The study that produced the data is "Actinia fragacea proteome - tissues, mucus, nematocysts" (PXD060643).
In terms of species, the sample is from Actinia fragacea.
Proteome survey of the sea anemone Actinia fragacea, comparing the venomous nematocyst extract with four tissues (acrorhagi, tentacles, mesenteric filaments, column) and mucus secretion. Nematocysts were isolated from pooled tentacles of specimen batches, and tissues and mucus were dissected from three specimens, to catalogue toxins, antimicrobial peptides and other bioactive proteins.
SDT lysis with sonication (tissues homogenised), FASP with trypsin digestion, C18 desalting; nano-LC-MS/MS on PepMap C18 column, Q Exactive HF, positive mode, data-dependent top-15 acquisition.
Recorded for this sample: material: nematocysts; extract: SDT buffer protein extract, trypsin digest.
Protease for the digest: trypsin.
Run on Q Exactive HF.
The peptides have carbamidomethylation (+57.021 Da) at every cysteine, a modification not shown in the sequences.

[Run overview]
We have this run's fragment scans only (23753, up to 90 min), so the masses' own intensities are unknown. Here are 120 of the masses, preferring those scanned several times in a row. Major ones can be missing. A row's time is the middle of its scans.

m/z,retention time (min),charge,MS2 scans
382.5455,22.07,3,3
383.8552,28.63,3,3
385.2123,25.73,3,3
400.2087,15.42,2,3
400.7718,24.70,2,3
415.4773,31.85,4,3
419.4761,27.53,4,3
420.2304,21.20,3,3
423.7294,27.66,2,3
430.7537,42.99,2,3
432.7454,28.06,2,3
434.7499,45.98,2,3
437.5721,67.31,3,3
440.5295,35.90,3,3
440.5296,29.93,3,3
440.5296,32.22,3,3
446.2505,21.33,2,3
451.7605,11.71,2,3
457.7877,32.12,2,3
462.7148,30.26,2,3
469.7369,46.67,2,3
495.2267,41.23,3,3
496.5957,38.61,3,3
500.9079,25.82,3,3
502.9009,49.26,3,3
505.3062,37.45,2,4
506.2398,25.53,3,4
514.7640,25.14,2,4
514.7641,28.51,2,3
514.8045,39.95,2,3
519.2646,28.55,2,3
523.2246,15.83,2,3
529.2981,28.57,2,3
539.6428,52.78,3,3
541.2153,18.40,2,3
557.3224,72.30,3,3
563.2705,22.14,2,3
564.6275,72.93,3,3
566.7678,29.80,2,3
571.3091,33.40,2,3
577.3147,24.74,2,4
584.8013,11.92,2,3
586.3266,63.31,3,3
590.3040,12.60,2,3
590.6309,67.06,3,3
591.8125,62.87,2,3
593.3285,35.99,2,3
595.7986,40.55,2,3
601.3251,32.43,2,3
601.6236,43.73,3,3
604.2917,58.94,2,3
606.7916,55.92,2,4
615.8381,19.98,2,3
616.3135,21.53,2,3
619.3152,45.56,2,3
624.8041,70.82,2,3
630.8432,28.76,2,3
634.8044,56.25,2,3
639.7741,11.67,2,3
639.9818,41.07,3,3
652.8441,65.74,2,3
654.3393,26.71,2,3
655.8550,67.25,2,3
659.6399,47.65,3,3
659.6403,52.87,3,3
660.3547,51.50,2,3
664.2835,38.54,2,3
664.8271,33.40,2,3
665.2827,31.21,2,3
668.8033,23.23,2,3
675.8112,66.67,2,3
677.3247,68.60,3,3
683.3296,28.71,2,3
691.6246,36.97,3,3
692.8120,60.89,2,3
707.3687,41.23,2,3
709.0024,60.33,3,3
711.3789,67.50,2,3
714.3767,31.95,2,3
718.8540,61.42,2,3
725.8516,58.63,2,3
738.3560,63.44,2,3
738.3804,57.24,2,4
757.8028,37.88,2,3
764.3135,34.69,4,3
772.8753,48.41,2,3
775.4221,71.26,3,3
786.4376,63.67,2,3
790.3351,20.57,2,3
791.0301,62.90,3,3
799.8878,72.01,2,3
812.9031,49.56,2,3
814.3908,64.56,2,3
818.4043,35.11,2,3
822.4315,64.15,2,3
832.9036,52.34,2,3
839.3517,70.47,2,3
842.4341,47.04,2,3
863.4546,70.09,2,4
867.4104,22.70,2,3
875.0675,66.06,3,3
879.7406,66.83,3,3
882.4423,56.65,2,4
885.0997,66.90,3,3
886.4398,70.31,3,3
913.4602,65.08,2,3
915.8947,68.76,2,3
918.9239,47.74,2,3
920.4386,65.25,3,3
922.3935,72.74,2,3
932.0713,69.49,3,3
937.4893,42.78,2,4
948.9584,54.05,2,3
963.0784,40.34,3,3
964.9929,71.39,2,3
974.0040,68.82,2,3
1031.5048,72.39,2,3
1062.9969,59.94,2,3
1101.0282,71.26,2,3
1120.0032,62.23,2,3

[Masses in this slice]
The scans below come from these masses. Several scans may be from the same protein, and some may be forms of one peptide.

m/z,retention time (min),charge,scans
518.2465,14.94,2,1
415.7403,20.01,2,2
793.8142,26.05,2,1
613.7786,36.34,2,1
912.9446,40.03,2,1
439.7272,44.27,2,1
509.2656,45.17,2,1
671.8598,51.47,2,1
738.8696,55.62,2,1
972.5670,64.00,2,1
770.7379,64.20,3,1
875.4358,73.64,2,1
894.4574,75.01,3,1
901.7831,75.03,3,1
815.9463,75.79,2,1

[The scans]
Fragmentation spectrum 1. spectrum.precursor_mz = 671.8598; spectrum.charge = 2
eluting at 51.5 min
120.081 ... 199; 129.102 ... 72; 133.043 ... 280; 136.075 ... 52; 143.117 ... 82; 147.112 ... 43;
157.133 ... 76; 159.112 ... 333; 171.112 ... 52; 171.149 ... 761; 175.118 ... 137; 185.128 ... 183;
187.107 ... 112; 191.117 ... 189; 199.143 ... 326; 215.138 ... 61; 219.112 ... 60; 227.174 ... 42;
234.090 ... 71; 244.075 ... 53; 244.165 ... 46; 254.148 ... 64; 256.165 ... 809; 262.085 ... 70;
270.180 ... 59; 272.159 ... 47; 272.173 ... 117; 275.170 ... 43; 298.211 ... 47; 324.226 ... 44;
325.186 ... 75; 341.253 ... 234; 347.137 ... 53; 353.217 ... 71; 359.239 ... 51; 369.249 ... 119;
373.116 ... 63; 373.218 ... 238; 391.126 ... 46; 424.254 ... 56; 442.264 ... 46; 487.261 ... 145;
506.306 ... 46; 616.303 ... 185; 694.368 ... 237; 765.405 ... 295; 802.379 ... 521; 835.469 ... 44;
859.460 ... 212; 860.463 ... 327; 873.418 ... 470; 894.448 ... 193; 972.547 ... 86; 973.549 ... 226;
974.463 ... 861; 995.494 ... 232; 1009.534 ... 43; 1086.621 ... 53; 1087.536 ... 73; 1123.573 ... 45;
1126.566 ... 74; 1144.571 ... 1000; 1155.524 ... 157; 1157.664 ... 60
Best match: VVGLTAWENTPR
Posterior probability: 0.99
Close rivals: none
What each peak is: 143.117 = int(GL-CO) | 171.112 = int(GL) | 171.149 = a2 | 175.118 = y1 | 199.143 = b2 | 215.138 = int(LT) | 254.148 = int(GLT-H2O) | 256.165 = b3 | 270.180 = int(VGL) | 272.159 = int(GLT) | 272.173 = y2 | 341.253 = a4 | 369.249 = b4 | 373.218 = y3 | 487.261 = y4 | 616.303 = y5 | 802.379 = y6 | 873.418 = y7 | 974.463 = y8 | 1126.566 = y10-H2O | 1144.571 = y10

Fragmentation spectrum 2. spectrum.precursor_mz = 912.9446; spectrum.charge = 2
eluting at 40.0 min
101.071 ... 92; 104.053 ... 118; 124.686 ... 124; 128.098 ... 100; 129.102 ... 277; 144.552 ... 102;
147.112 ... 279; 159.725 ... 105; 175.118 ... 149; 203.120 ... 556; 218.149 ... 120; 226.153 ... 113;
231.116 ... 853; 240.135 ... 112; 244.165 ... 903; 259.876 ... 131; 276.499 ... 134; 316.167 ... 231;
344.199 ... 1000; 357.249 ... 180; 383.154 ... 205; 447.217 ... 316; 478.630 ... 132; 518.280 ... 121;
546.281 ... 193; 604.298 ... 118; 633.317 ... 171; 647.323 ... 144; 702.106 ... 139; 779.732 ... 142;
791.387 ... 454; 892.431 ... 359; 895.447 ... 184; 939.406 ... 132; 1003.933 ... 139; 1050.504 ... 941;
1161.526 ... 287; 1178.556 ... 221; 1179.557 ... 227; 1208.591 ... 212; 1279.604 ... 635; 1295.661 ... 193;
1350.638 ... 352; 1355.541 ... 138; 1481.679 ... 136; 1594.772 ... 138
Best match: MVLMATQGTTGTSVNDAK
Posterior probability: 0.99
Close rivals: none
What each peak is: 101.071 = imm. Q | 104.053 = imm. M | 129.102 = y1-H2O | 147.112 = y1 | 203.120 = a2 | 218.149 = y2 | 231.116 = b2 | 316.167 = int(LMA) | 344.199 = b3 | 447.217 = y4 | 518.280 = a5 | 546.281 = b5 | 633.317 = y6 | 647.323 = b6 | 791.387 = y8 | 892.431 = y9 | 1050.504 = y11 | 1161.526 = y12-NH3 | 1178.556 = y12 | 1179.557 = y12 13C | 1279.604 = b13 | 1350.638 = y14 | 1481.679 = y15 | 1594.772 = y16

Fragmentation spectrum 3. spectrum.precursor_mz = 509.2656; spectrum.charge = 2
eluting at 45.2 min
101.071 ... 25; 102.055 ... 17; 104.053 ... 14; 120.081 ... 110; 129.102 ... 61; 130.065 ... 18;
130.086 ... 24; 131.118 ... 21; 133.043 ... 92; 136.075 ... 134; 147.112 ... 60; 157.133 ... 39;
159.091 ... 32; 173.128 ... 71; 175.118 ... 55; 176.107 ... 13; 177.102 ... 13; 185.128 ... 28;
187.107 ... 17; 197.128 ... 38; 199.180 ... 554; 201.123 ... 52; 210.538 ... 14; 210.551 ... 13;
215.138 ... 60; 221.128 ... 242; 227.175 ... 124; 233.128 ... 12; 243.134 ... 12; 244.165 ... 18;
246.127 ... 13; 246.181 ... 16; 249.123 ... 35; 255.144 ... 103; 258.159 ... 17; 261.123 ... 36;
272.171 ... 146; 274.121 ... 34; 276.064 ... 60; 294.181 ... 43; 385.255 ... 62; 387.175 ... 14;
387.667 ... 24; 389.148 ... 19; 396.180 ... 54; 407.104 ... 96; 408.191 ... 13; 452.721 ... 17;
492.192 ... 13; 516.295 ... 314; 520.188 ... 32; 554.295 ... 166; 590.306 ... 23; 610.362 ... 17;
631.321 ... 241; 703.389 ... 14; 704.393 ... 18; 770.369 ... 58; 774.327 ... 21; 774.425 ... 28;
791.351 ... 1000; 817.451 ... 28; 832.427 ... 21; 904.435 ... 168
Best match: IICDMLPR
Posterior probability: 0.99
Close rivals: none
What each peak is: 104.053 = imm. M | 133.043 = imm. C(cam) | 175.118 = y1 | 199.180 = a2 | 227.175 = b2 | 246.127 = int(IC-CO) | 255.144 = y2-NH3 | 272.171 = y2 | 274.121 = int(IC) | 276.064 = int(CD) | 385.255 = y3 | 387.175 = y6-H2O(2+) | 387.667 = y6-NH3(2+) | 389.148 = int(ICD) | 396.180 = y6(2+) | 407.104 = int(CDM) | 452.721 = y7(2+) | 516.295 = y4 | 520.188 = int(ICDM) | 631.321 = y5 | 774.327 = y6-NH3 | 791.351 = y6 | 904.435 = y7

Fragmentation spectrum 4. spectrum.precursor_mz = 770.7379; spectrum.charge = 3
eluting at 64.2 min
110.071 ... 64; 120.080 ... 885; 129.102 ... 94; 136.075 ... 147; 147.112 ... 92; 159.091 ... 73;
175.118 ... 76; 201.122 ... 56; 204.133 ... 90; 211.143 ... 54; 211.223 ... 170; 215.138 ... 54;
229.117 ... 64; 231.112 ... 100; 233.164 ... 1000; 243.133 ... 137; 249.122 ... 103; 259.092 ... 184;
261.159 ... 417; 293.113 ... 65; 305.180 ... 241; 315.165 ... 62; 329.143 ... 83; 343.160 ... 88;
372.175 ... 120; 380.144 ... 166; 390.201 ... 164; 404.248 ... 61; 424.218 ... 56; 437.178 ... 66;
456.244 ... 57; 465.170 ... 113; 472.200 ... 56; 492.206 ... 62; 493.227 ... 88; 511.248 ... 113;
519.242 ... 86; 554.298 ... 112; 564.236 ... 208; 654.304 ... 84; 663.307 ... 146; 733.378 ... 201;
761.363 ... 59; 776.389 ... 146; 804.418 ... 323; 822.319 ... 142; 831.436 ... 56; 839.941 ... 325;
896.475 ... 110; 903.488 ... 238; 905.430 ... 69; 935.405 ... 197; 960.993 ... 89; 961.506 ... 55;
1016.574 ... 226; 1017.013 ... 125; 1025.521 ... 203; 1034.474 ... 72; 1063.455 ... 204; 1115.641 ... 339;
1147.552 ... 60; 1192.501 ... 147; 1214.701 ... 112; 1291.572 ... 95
Best match: FLEELPDDHVVLVATNNVTGK
Posterior probability: 0.99
Close rivals: none
What each peak is: 110.071 = imm. H | 120.080 = imm. F | 129.102 = y1-H2O | 147.112 = y1 | 201.122 = int(VT) | 204.133 = y2 | 211.143 = int(LP) | 215.138 = int(LE-CO) | 233.164 = a2 | 243.133 = int(LE) | 259.092 = int(EE) | 261.159 = b2 | 305.180 = y3 | 315.165 = int(NVT) | 372.175 = int(LEE) | 390.201 = b3 | 404.248 = y4 | 465.170 = int(PDDH) | 519.242 = b4 | 564.236 = int(PDDHV) | 663.307 = int(PDDHVV) | 733.378 = y7 | 804.418 = y8 | 831.436 = y16-NH3(2+) | 839.941 = b15(2+) | 896.475 = y17(2+) | 903.488 = y9 | 960.993 = y18(2+) | 1016.574 = y10 | 1017.013 = y19-NH3(2+) | 1025.521 = y19(2+) | 1115.641 = y11 | 1214.701 = y12

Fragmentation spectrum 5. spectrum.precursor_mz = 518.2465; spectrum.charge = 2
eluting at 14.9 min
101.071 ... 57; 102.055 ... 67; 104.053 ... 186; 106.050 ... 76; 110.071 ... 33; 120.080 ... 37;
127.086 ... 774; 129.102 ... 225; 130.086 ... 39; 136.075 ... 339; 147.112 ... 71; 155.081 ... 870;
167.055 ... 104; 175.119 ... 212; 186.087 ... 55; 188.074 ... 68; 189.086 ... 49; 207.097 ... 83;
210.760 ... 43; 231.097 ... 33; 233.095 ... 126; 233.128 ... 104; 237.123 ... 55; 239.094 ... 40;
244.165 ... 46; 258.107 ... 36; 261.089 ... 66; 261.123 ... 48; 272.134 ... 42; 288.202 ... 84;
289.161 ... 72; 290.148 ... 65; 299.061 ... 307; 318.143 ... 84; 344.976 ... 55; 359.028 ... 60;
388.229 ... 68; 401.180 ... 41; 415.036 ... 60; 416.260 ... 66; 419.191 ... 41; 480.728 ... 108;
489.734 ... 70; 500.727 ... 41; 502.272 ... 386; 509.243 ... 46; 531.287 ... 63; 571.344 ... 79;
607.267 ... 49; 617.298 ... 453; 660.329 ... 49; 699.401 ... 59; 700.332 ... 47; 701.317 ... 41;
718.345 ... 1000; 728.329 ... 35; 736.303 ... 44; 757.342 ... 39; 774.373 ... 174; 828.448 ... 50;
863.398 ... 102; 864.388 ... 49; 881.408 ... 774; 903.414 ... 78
Best match: GPYTDNVNR
Posterior probability: 0.99
Close rivals: none
What each peak is: 127.086 = a2 | 136.075 = imm. Y | 155.081 = b2 | 175.119 = y1 | 233.128 = int(PY-CO) | 261.123 = int(PY) | 272.134 = y2-NH3 | 289.161 = y2 | 290.148 = a3 | 318.143 = b3 | 388.229 = y3 | 401.180 = b4-H2O | 419.191 = b4 | 480.728 = y8-H2O(2+) | 489.734 = y8(2+) | 502.272 = y4 | 509.243 = p-H2O(2+) | 617.298 = y5 | 700.332 = y6-H2O | 701.317 = y6-NH3 | 718.345 = y6 | 863.398 = y7-H2O | 864.388 = y7-NH3 | 881.408 = y7

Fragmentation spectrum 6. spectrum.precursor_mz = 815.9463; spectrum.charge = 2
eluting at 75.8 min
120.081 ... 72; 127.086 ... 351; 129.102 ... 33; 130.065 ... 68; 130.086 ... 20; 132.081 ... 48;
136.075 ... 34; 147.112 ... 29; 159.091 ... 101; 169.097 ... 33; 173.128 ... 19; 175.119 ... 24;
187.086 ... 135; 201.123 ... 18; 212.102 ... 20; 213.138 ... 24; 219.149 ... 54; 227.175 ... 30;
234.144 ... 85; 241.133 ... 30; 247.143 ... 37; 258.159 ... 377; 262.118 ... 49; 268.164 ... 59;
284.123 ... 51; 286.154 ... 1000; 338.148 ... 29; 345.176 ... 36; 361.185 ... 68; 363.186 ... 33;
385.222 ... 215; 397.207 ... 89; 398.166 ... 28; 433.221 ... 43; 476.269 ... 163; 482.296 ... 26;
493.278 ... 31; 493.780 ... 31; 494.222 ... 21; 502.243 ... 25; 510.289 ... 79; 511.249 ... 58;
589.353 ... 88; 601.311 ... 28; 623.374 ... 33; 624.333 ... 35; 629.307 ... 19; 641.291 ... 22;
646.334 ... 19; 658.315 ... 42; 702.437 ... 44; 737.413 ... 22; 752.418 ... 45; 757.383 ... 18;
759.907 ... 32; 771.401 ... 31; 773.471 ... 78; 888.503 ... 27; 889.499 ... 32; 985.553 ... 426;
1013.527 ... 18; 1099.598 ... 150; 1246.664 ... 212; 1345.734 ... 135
Best match: VWVFNPDALILESK
Posterior probability: 0.99
Close rivals: none
What each peak is: 120.081 = imm. F | 129.102 = y1-H2O | 130.086 = y1-NH3 | 147.112 = y1 | 159.091 = imm. W | 212.102 = int(NP) | 219.149 = int(VF-CO) | 227.175 = int(LI) | 234.144 = y2 | 247.143 = int(VF) | 258.159 = a2 | 262.118 = int(FN) | 284.123 = int(PDA) | 286.154 = b2 | 345.176 = y3-H2O | 361.185 = int(VFN) | 363.186 = y3 | 385.222 = b3 | 397.207 = int(PDAL) | 398.166 = int(NPDA) | 433.221 = int(WVF) | 476.269 = y4 | 493.278 = y9(2+) | 493.780 = y9(2+) 13C | 510.289 = int(PDALI) | 589.353 = y5 | 623.374 = int(PDALIL) | 629.307 = b5-NH3 | 646.334 = b5 | 702.437 = y6 | 773.471 = y7 | 888.503 = y8 | 985.553 = y9 | 1099.598 = y10 | 1246.664 = y11 | 1345.734 = y12

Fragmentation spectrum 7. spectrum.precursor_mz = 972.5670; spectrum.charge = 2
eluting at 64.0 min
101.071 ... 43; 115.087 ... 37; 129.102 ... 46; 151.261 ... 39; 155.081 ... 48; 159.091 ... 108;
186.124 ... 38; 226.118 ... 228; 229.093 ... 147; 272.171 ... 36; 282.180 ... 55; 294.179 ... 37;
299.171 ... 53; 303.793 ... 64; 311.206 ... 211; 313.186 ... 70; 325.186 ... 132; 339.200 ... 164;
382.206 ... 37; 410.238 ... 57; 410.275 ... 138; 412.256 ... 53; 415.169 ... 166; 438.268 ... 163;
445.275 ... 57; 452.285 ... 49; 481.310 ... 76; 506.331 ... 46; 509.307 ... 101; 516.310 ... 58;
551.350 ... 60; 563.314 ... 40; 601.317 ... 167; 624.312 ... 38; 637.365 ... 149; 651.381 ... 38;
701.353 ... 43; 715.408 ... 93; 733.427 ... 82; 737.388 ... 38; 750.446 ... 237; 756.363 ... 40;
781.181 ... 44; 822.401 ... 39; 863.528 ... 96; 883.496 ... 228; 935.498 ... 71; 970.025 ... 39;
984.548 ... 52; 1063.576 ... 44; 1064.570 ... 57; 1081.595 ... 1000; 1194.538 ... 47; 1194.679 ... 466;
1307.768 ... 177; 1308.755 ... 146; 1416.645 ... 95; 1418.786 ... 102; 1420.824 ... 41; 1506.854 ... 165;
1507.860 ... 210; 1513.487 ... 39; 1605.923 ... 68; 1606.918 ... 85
Best match: GPAIVAQIIPTPAAQAGQIK
Posterior probability: 0.99
Close rivals: none
What each peak is: 101.071 = imm. Q | 129.102 = y1-H2O | 155.081 = b2 | 226.118 = b3 | 282.180 = int(PAI) | 299.171 = int(VAQ) | 311.206 = a4 | 313.186 = int(AQI) | 339.200 = b4 | 410.275 = a5 | 412.256 = int(IVAQ) | 438.268 = b5 | 445.275 = y4 | 452.285 = int(QIIP) | 481.310 = a6 | 509.307 = b6 | 516.310 = y5 | 637.365 = b7 | 715.408 = y7 | 733.427 = b8-NH3 | 750.446 = b8 | 863.528 = b9 | 883.496 = y9 | 984.548 = y10 | 1063.576 = y11-H2O | 1064.570 = y11-NH3 | 1081.595 = y11 | 1194.679 = y12 | 1307.768 = y13 | 1418.786 = y14-NH3 | 1506.854 = y15 | 1507.860 = y15 13C | 1605.923 = y16 | 1606.918 = y16 13C

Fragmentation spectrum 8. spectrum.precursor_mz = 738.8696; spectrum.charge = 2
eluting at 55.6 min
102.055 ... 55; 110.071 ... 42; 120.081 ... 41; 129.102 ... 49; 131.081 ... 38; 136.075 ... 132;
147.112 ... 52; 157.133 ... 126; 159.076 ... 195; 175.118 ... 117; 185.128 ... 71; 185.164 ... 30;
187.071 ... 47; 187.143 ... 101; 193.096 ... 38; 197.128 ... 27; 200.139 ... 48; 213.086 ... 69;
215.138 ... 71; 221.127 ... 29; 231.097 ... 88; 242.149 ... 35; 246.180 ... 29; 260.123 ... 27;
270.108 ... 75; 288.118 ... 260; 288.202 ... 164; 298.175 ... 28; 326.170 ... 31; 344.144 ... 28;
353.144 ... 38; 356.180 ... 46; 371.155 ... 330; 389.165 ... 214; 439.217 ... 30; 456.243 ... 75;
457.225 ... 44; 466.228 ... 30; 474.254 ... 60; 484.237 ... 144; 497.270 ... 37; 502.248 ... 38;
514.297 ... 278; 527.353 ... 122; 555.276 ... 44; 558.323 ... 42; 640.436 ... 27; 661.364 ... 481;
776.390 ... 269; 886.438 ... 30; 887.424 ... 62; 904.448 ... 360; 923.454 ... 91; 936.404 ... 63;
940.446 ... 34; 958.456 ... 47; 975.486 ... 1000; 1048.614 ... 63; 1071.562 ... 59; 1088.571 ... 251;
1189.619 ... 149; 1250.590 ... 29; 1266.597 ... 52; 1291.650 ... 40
Best match: TGETIAQDFPEIR
Posterior probability: 0.99
Close rivals: none
What each peak is: 102.055 = imm. E | 120.081 = imm. F | 131.081 = a2 | 157.133 = int(IA-CO) | 159.076 = b2 | 175.118 = y1 | 185.128 = int(IA) | 187.071 = int(GE) | 187.143 = int(TI-CO) | 197.128 = int(TI-H2O) | 213.086 = int(ET-H2O) | 215.138 = int(TI) | 231.097 = int(ET) | 260.123 = a3 | 270.108 = b3-H2O | 288.118 = b3 | 288.202 = y2 | 371.155 = b4-H2O | 389.165 = b4 | 474.254 = a5 | 484.237 = b5-H2O | 497.270 = y4-NH3 | 502.248 = b5 | 514.297 = y4 | 555.276 = b6-H2O | 661.364 = y5 | 776.390 = y6 | 886.438 = y7-H2O | 887.424 = y7-NH3 | 904.448 = y7 | 958.456 = y8-NH3 | 975.486 = y8 | 1088.571 = y9 | 1189.619 = y10

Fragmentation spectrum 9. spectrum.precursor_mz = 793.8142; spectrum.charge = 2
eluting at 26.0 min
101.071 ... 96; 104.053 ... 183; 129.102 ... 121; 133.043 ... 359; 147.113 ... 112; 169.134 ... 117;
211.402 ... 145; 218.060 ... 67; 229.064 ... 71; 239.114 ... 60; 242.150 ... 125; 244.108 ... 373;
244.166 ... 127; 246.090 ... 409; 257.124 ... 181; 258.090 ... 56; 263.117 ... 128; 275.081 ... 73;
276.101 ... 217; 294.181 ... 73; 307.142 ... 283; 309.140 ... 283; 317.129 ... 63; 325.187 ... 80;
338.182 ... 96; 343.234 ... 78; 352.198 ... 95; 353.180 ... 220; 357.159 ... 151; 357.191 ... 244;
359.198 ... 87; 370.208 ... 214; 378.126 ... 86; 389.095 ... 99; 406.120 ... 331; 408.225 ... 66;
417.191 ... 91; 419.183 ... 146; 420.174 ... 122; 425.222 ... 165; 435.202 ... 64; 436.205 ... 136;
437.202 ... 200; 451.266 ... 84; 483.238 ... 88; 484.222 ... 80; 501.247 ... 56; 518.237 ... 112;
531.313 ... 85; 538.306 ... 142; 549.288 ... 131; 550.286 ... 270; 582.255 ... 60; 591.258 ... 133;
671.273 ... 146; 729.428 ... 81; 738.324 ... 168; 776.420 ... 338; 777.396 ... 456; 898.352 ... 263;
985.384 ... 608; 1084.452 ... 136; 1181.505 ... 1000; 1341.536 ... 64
Best match: MNCPVSCGYCNPK
Posterior probability: 0.99
Close rivals: none
What each peak is: 104.053 = imm. M | 129.102 = y1-H2O | 133.043 = imm. C(cam) | 147.113 = y1 | 229.064 = b2-NH3 | 244.166 = y2 | 246.090 = b2 | 357.159 = int(CPV) | 378.126 = a3 | 389.095 = b3-NH3 | 406.120 = b3 | 518.237 = y4 | 582.255 = y10-H2O(2+) | 591.258 = y10(2+) | 671.273 = y11(2+) | 738.324 = y6 | 898.352 = y7 | 985.384 = y8 | 1084.452 = y9 | 1181.505 = y10 | 1341.536 = y11

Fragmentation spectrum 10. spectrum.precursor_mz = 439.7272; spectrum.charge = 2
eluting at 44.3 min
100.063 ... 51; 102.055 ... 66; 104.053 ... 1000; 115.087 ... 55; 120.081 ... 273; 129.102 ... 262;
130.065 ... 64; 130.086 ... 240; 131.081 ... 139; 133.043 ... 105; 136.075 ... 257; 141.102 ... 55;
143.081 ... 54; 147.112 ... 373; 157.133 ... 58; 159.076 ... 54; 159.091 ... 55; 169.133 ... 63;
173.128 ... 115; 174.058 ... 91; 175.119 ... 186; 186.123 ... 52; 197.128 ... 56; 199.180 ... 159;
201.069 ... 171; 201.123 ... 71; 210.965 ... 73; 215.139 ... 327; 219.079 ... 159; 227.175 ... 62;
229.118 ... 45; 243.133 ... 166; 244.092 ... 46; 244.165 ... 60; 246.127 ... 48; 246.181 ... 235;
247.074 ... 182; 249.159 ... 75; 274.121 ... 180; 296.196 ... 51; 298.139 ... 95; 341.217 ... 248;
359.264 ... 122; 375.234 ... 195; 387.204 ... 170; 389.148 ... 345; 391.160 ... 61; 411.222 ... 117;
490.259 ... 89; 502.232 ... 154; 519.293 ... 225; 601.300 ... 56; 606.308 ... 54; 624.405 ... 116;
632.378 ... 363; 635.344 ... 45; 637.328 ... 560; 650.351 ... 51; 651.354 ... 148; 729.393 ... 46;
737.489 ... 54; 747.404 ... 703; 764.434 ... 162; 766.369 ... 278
Best match: MDLCLVK
Posterior probability: 0.99
Close rivals: none
What each peak is: 104.053 = imm. M | 129.102 = y1-H2O | 130.086 = y1-NH3 | 133.043 = imm. C(cam) | 147.112 = y1 | 219.079 = a2 | 246.181 = y2 | 247.074 = b2 | 359.264 = y3 | 387.204 = int(LCL) | 389.148 = int(DLC) | 502.232 = int(DLCL) | 519.293 = y4 | 632.378 = y5 | 729.393 = y6-H2O | 747.404 = y6

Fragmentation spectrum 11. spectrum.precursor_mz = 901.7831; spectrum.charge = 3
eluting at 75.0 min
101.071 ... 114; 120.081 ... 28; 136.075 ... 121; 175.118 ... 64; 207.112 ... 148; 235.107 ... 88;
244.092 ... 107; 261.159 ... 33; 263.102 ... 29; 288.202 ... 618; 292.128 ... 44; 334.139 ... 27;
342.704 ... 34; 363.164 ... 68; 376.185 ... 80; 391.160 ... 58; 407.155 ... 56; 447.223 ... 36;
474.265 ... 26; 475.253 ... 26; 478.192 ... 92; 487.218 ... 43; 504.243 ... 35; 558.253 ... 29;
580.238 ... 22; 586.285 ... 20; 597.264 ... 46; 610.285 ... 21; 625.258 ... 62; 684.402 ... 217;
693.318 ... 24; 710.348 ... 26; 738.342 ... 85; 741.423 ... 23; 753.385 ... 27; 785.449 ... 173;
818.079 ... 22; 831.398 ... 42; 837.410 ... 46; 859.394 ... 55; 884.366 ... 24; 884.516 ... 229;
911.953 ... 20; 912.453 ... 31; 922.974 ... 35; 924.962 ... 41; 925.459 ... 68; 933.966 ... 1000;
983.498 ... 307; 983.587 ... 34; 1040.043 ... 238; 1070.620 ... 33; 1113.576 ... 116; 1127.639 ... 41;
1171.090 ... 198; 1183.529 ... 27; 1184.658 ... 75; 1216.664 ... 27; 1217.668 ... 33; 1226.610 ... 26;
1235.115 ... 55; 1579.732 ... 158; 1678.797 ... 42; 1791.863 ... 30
Best match: unknown

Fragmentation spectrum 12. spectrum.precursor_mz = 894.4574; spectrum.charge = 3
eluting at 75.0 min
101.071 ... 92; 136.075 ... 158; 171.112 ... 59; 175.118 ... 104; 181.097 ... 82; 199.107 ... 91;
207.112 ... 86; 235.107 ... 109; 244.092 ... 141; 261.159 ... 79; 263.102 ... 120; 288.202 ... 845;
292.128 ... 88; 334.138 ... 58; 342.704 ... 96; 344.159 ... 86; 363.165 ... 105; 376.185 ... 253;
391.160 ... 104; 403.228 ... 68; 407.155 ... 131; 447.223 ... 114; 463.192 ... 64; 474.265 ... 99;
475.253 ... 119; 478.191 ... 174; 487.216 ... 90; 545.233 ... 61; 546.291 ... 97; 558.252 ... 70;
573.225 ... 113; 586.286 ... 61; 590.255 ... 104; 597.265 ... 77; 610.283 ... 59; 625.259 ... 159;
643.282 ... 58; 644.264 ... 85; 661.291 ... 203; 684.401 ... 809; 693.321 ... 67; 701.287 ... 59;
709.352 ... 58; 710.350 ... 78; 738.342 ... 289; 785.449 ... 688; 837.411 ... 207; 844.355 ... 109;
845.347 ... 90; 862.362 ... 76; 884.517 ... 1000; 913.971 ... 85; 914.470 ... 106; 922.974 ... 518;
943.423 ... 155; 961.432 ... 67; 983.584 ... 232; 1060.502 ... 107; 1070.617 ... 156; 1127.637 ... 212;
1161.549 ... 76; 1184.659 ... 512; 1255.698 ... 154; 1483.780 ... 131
Best match: AYQDFLVPTYGGNAGGSVVTPIADIR
Posterior probability: 0.99
Close rivals: none
What each peak is: 101.071 = imm. Q | 136.075 = imm. Y | 171.112 = int(PT-CO) | 175.118 = y1 | 181.097 = int(PT-H2O) | 199.107 = int(PT) | 207.112 = a2 | 235.107 = b2 | 244.092 = int(QD) | 261.159 = int(FL) | 263.102 = int(DF) | 288.202 = y2 | 292.128 = int(YQ) | 342.704 = y6(2+) | 363.165 = b3 | 376.185 = int(DFL) | 391.160 = int(QDF) | 403.228 = y3 | 407.155 = int(YQD) | 474.265 = y4 | 475.253 = int(DFLV) | 478.191 = b4 | 590.255 = int(PTYGGN) | 597.265 = a5 | 625.259 = b5 | 684.401 = y6 | 710.350 = a6 | 738.342 = b6 | 785.449 = y7 | 837.411 = b7 | 884.517 = y8 | 913.971 = y19-H2O(2+) | 914.470 = y19-NH3(2+) | 922.974 = y19(2+) | 983.584 = y9 | 1070.617 = y10 | 1127.637 = y11 | 1184.659 = y12 | 1255.698 = y13 | 1483.780 = y16

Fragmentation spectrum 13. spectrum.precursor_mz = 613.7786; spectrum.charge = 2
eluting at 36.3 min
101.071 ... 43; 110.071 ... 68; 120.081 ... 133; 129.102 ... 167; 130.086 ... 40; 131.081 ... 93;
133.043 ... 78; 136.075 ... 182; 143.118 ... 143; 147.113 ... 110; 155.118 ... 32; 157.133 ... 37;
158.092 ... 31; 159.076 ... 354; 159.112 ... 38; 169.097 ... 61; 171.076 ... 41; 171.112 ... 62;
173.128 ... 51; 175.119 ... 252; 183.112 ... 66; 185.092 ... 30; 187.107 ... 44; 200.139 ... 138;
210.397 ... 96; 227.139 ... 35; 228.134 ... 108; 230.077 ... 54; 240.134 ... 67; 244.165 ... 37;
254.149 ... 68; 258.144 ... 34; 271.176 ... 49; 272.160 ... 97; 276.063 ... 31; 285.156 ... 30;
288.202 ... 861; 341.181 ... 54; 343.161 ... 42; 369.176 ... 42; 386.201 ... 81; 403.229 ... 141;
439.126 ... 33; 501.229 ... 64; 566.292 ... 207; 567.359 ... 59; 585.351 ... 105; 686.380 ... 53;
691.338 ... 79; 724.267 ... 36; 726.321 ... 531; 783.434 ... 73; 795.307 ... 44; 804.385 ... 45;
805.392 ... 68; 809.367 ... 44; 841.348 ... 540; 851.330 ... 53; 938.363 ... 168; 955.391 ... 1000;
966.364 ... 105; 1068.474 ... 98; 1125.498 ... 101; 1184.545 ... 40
Best match: TGLNDCYDLR
Posterior probability: 0.99
Close rivals: none
What each peak is: 131.081 = a2 | 133.043 = imm. C(cam) | 136.075 = imm. Y | 143.118 = int(GL-CO) | 158.092 = y1-NH3 | 159.076 = b2 | 171.112 = int(GL) | 175.119 = y1 | 200.139 = int(LN-CO) | 228.134 = int(LN) | 230.077 = int(ND) | 244.165 = a3 | 254.149 = b3-H2O | 271.176 = y2-NH3 | 272.160 = b3 | 276.063 = int(DC) | 285.156 = int(GLN) | 288.202 = y2 | 343.161 = int(LND) | 369.176 = b4-NH3 | 386.201 = b4 | 403.229 = y3 | 439.126 = int(DCY) | 501.229 = b5 | 566.292 = y4 | 726.321 = y5 | 841.348 = y6 | 938.363 = y7-NH3 | 955.391 = y7 | 1068.474 = y8 | 1125.498 = y9

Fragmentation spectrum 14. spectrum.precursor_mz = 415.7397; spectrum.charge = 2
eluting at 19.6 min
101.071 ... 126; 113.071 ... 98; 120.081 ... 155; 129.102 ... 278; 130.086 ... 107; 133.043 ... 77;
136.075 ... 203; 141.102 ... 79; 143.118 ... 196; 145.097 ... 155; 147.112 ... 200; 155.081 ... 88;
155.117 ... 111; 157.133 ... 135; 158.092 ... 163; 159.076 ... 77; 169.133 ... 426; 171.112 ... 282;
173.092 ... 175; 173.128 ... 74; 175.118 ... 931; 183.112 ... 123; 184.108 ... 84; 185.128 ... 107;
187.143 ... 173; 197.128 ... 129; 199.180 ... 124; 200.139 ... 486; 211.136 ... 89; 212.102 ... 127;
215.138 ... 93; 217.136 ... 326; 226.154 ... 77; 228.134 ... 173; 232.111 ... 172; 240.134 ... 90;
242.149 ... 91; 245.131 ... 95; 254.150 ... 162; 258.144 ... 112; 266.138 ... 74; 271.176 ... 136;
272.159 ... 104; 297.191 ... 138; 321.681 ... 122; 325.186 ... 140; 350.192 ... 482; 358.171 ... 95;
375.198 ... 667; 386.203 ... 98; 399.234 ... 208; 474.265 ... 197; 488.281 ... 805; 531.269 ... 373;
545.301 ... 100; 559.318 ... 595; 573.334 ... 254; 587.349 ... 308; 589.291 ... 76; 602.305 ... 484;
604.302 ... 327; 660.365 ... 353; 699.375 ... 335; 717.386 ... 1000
Best match: LGTAIAER
Posterior probability: 0.99
Close rivals: none
What each peak is: 143.118 = a2 | 145.097 = int(TA-CO) | 155.081 = int(TA-H2O) | 157.133 = int(AI-CO) | 158.092 = y1-NH3 | 159.076 = int(GT) | 171.112 = b2 | 173.092 = int(TA) | 175.118 = y1 | 185.128 = int(AI) | 254.150 = b3-H2O | 272.159 = b3 | 321.681 = y6-H2O(2+) | 325.186 = b4-H2O | 350.192 = y7-H2O(2+) | 358.171 = y3-NH3 | 375.198 = y3 | 488.281 = y4 | 559.318 = y5 | 660.365 = y6 | 699.375 = y7-H2O | 717.386 = y7

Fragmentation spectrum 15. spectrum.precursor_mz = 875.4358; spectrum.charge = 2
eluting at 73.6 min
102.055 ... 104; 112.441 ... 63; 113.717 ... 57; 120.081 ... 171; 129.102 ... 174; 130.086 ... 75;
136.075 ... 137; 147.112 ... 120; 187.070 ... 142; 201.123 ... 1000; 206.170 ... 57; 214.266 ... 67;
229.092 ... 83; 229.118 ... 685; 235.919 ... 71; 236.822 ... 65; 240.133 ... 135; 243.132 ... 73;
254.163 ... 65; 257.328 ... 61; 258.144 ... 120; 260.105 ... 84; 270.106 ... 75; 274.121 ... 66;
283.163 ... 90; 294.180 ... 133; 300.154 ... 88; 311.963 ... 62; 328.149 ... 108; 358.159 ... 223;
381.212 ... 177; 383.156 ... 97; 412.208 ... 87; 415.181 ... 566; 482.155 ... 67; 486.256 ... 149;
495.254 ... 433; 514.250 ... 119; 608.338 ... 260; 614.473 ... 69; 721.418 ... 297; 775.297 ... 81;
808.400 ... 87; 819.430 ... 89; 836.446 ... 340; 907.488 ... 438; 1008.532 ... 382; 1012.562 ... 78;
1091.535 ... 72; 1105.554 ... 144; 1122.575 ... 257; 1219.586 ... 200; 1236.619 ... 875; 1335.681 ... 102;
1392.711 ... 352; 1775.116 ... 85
Best match: DLEGVNNTADLLNSFK
Posterior probability: 0.99
Close rivals: none
What each peak is: 102.055 = imm. E | 120.081 = imm. F | 129.102 = y1-H2O | 130.086 = y1-NH3 | 147.112 = y1 | 187.070 = int(EG) | 201.123 = a2 | 229.092 = int(NN) | 229.118 = b2 | 243.132 = int(LE) | 294.180 = y2 | 300.154 = int(LEG) | 358.159 = b3 | 381.212 = y3 | 415.181 = b4 | 486.256 = a5 | 495.254 = y4 | 514.250 = b5 | 608.338 = y5 | 721.418 = y6 | 836.446 = y7 | 907.488 = y8 | 1008.532 = y9 | 1105.554 = y10-NH3 | 1122.575 = y10 | 1219.586 = y11-NH3 | 1236.619 = y11 | 1335.681 = y12 | 1392.711 = y13

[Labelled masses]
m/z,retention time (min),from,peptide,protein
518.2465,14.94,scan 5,GPYTDNVNR,Catenin alpha-2-like (A0A6P8IB19)
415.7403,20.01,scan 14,LGTAIAER,Catenin alpha-2-like (A0A6P8IB19)
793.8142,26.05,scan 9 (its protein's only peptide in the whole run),MNCPVSCGYCNPK,Uncharacterized protein LOC116293962 (A0A6P8HLP4) (rests on one peptide)
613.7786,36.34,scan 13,TGLNDCYDLR,RING-type E3 ubiquitin transferase (A0A6P8GWN3)
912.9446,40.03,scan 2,MVLMATQGTTGTSVNDAK,Catenin alpha-2-like (A0A6P8IB19)
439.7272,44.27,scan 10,MDLCLVK,RING-type E3 ubiquitin transferase (A0A6P8GWN3)
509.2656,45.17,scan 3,IICDMLPR,Uncharacterized protein LOC116289226 isoform X1 (A0A6P8H6F5)
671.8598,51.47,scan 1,VVGLTAWENTPR,RING-type E3 ubiquitin transferase (A0A6P8GWN3)
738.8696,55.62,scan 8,TGETIAQDFPEIR,Catenin alpha-2-like (A0A6P8IB19)
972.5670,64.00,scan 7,GPAIVAQIIPTPAAQAGQIK,Catenin alpha-2-like (A0A6P8IB19)
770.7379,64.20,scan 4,FLEELPDDHVVLVATNNVTGK,Catenin alpha-2-like (A0A6P8IB19)
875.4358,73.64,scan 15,DLEGVNNTADLLNSFK,Catenin alpha-2-like (A0A6P8IB19)
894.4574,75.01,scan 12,AYQDFLVPTYGGNAGGSVVTPIADIR,Alpha-adducin-like (A0A6P8HWJ8)
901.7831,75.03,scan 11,unknown,-
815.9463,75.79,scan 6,VWVFNPDALILESK,RING-type E3 ubiquitin transferase (A0A6P8GWN3)

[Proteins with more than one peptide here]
- Scans 1, 6, 10 and 13: 4 peptides of RING-type E3 ubiquitin transferase (LOC116286329, A0A6P8GWN3, Actinia tenebrosa). These scans cover residues 59-68, 179-190, 213-219 and 374-387 of its 1101 residues.
- Scans 2, 4, 5, 7, 8, 14 and 15: 7 peptides of Catenin alpha-2-like (LOC116299831, A0A6P8IB19, Actinia tenebrosa). These scans cover residues 81-93, 169-184, 573-581, 744-764, 818-837, 912-929 and 1123-1130 of its 1272 residues.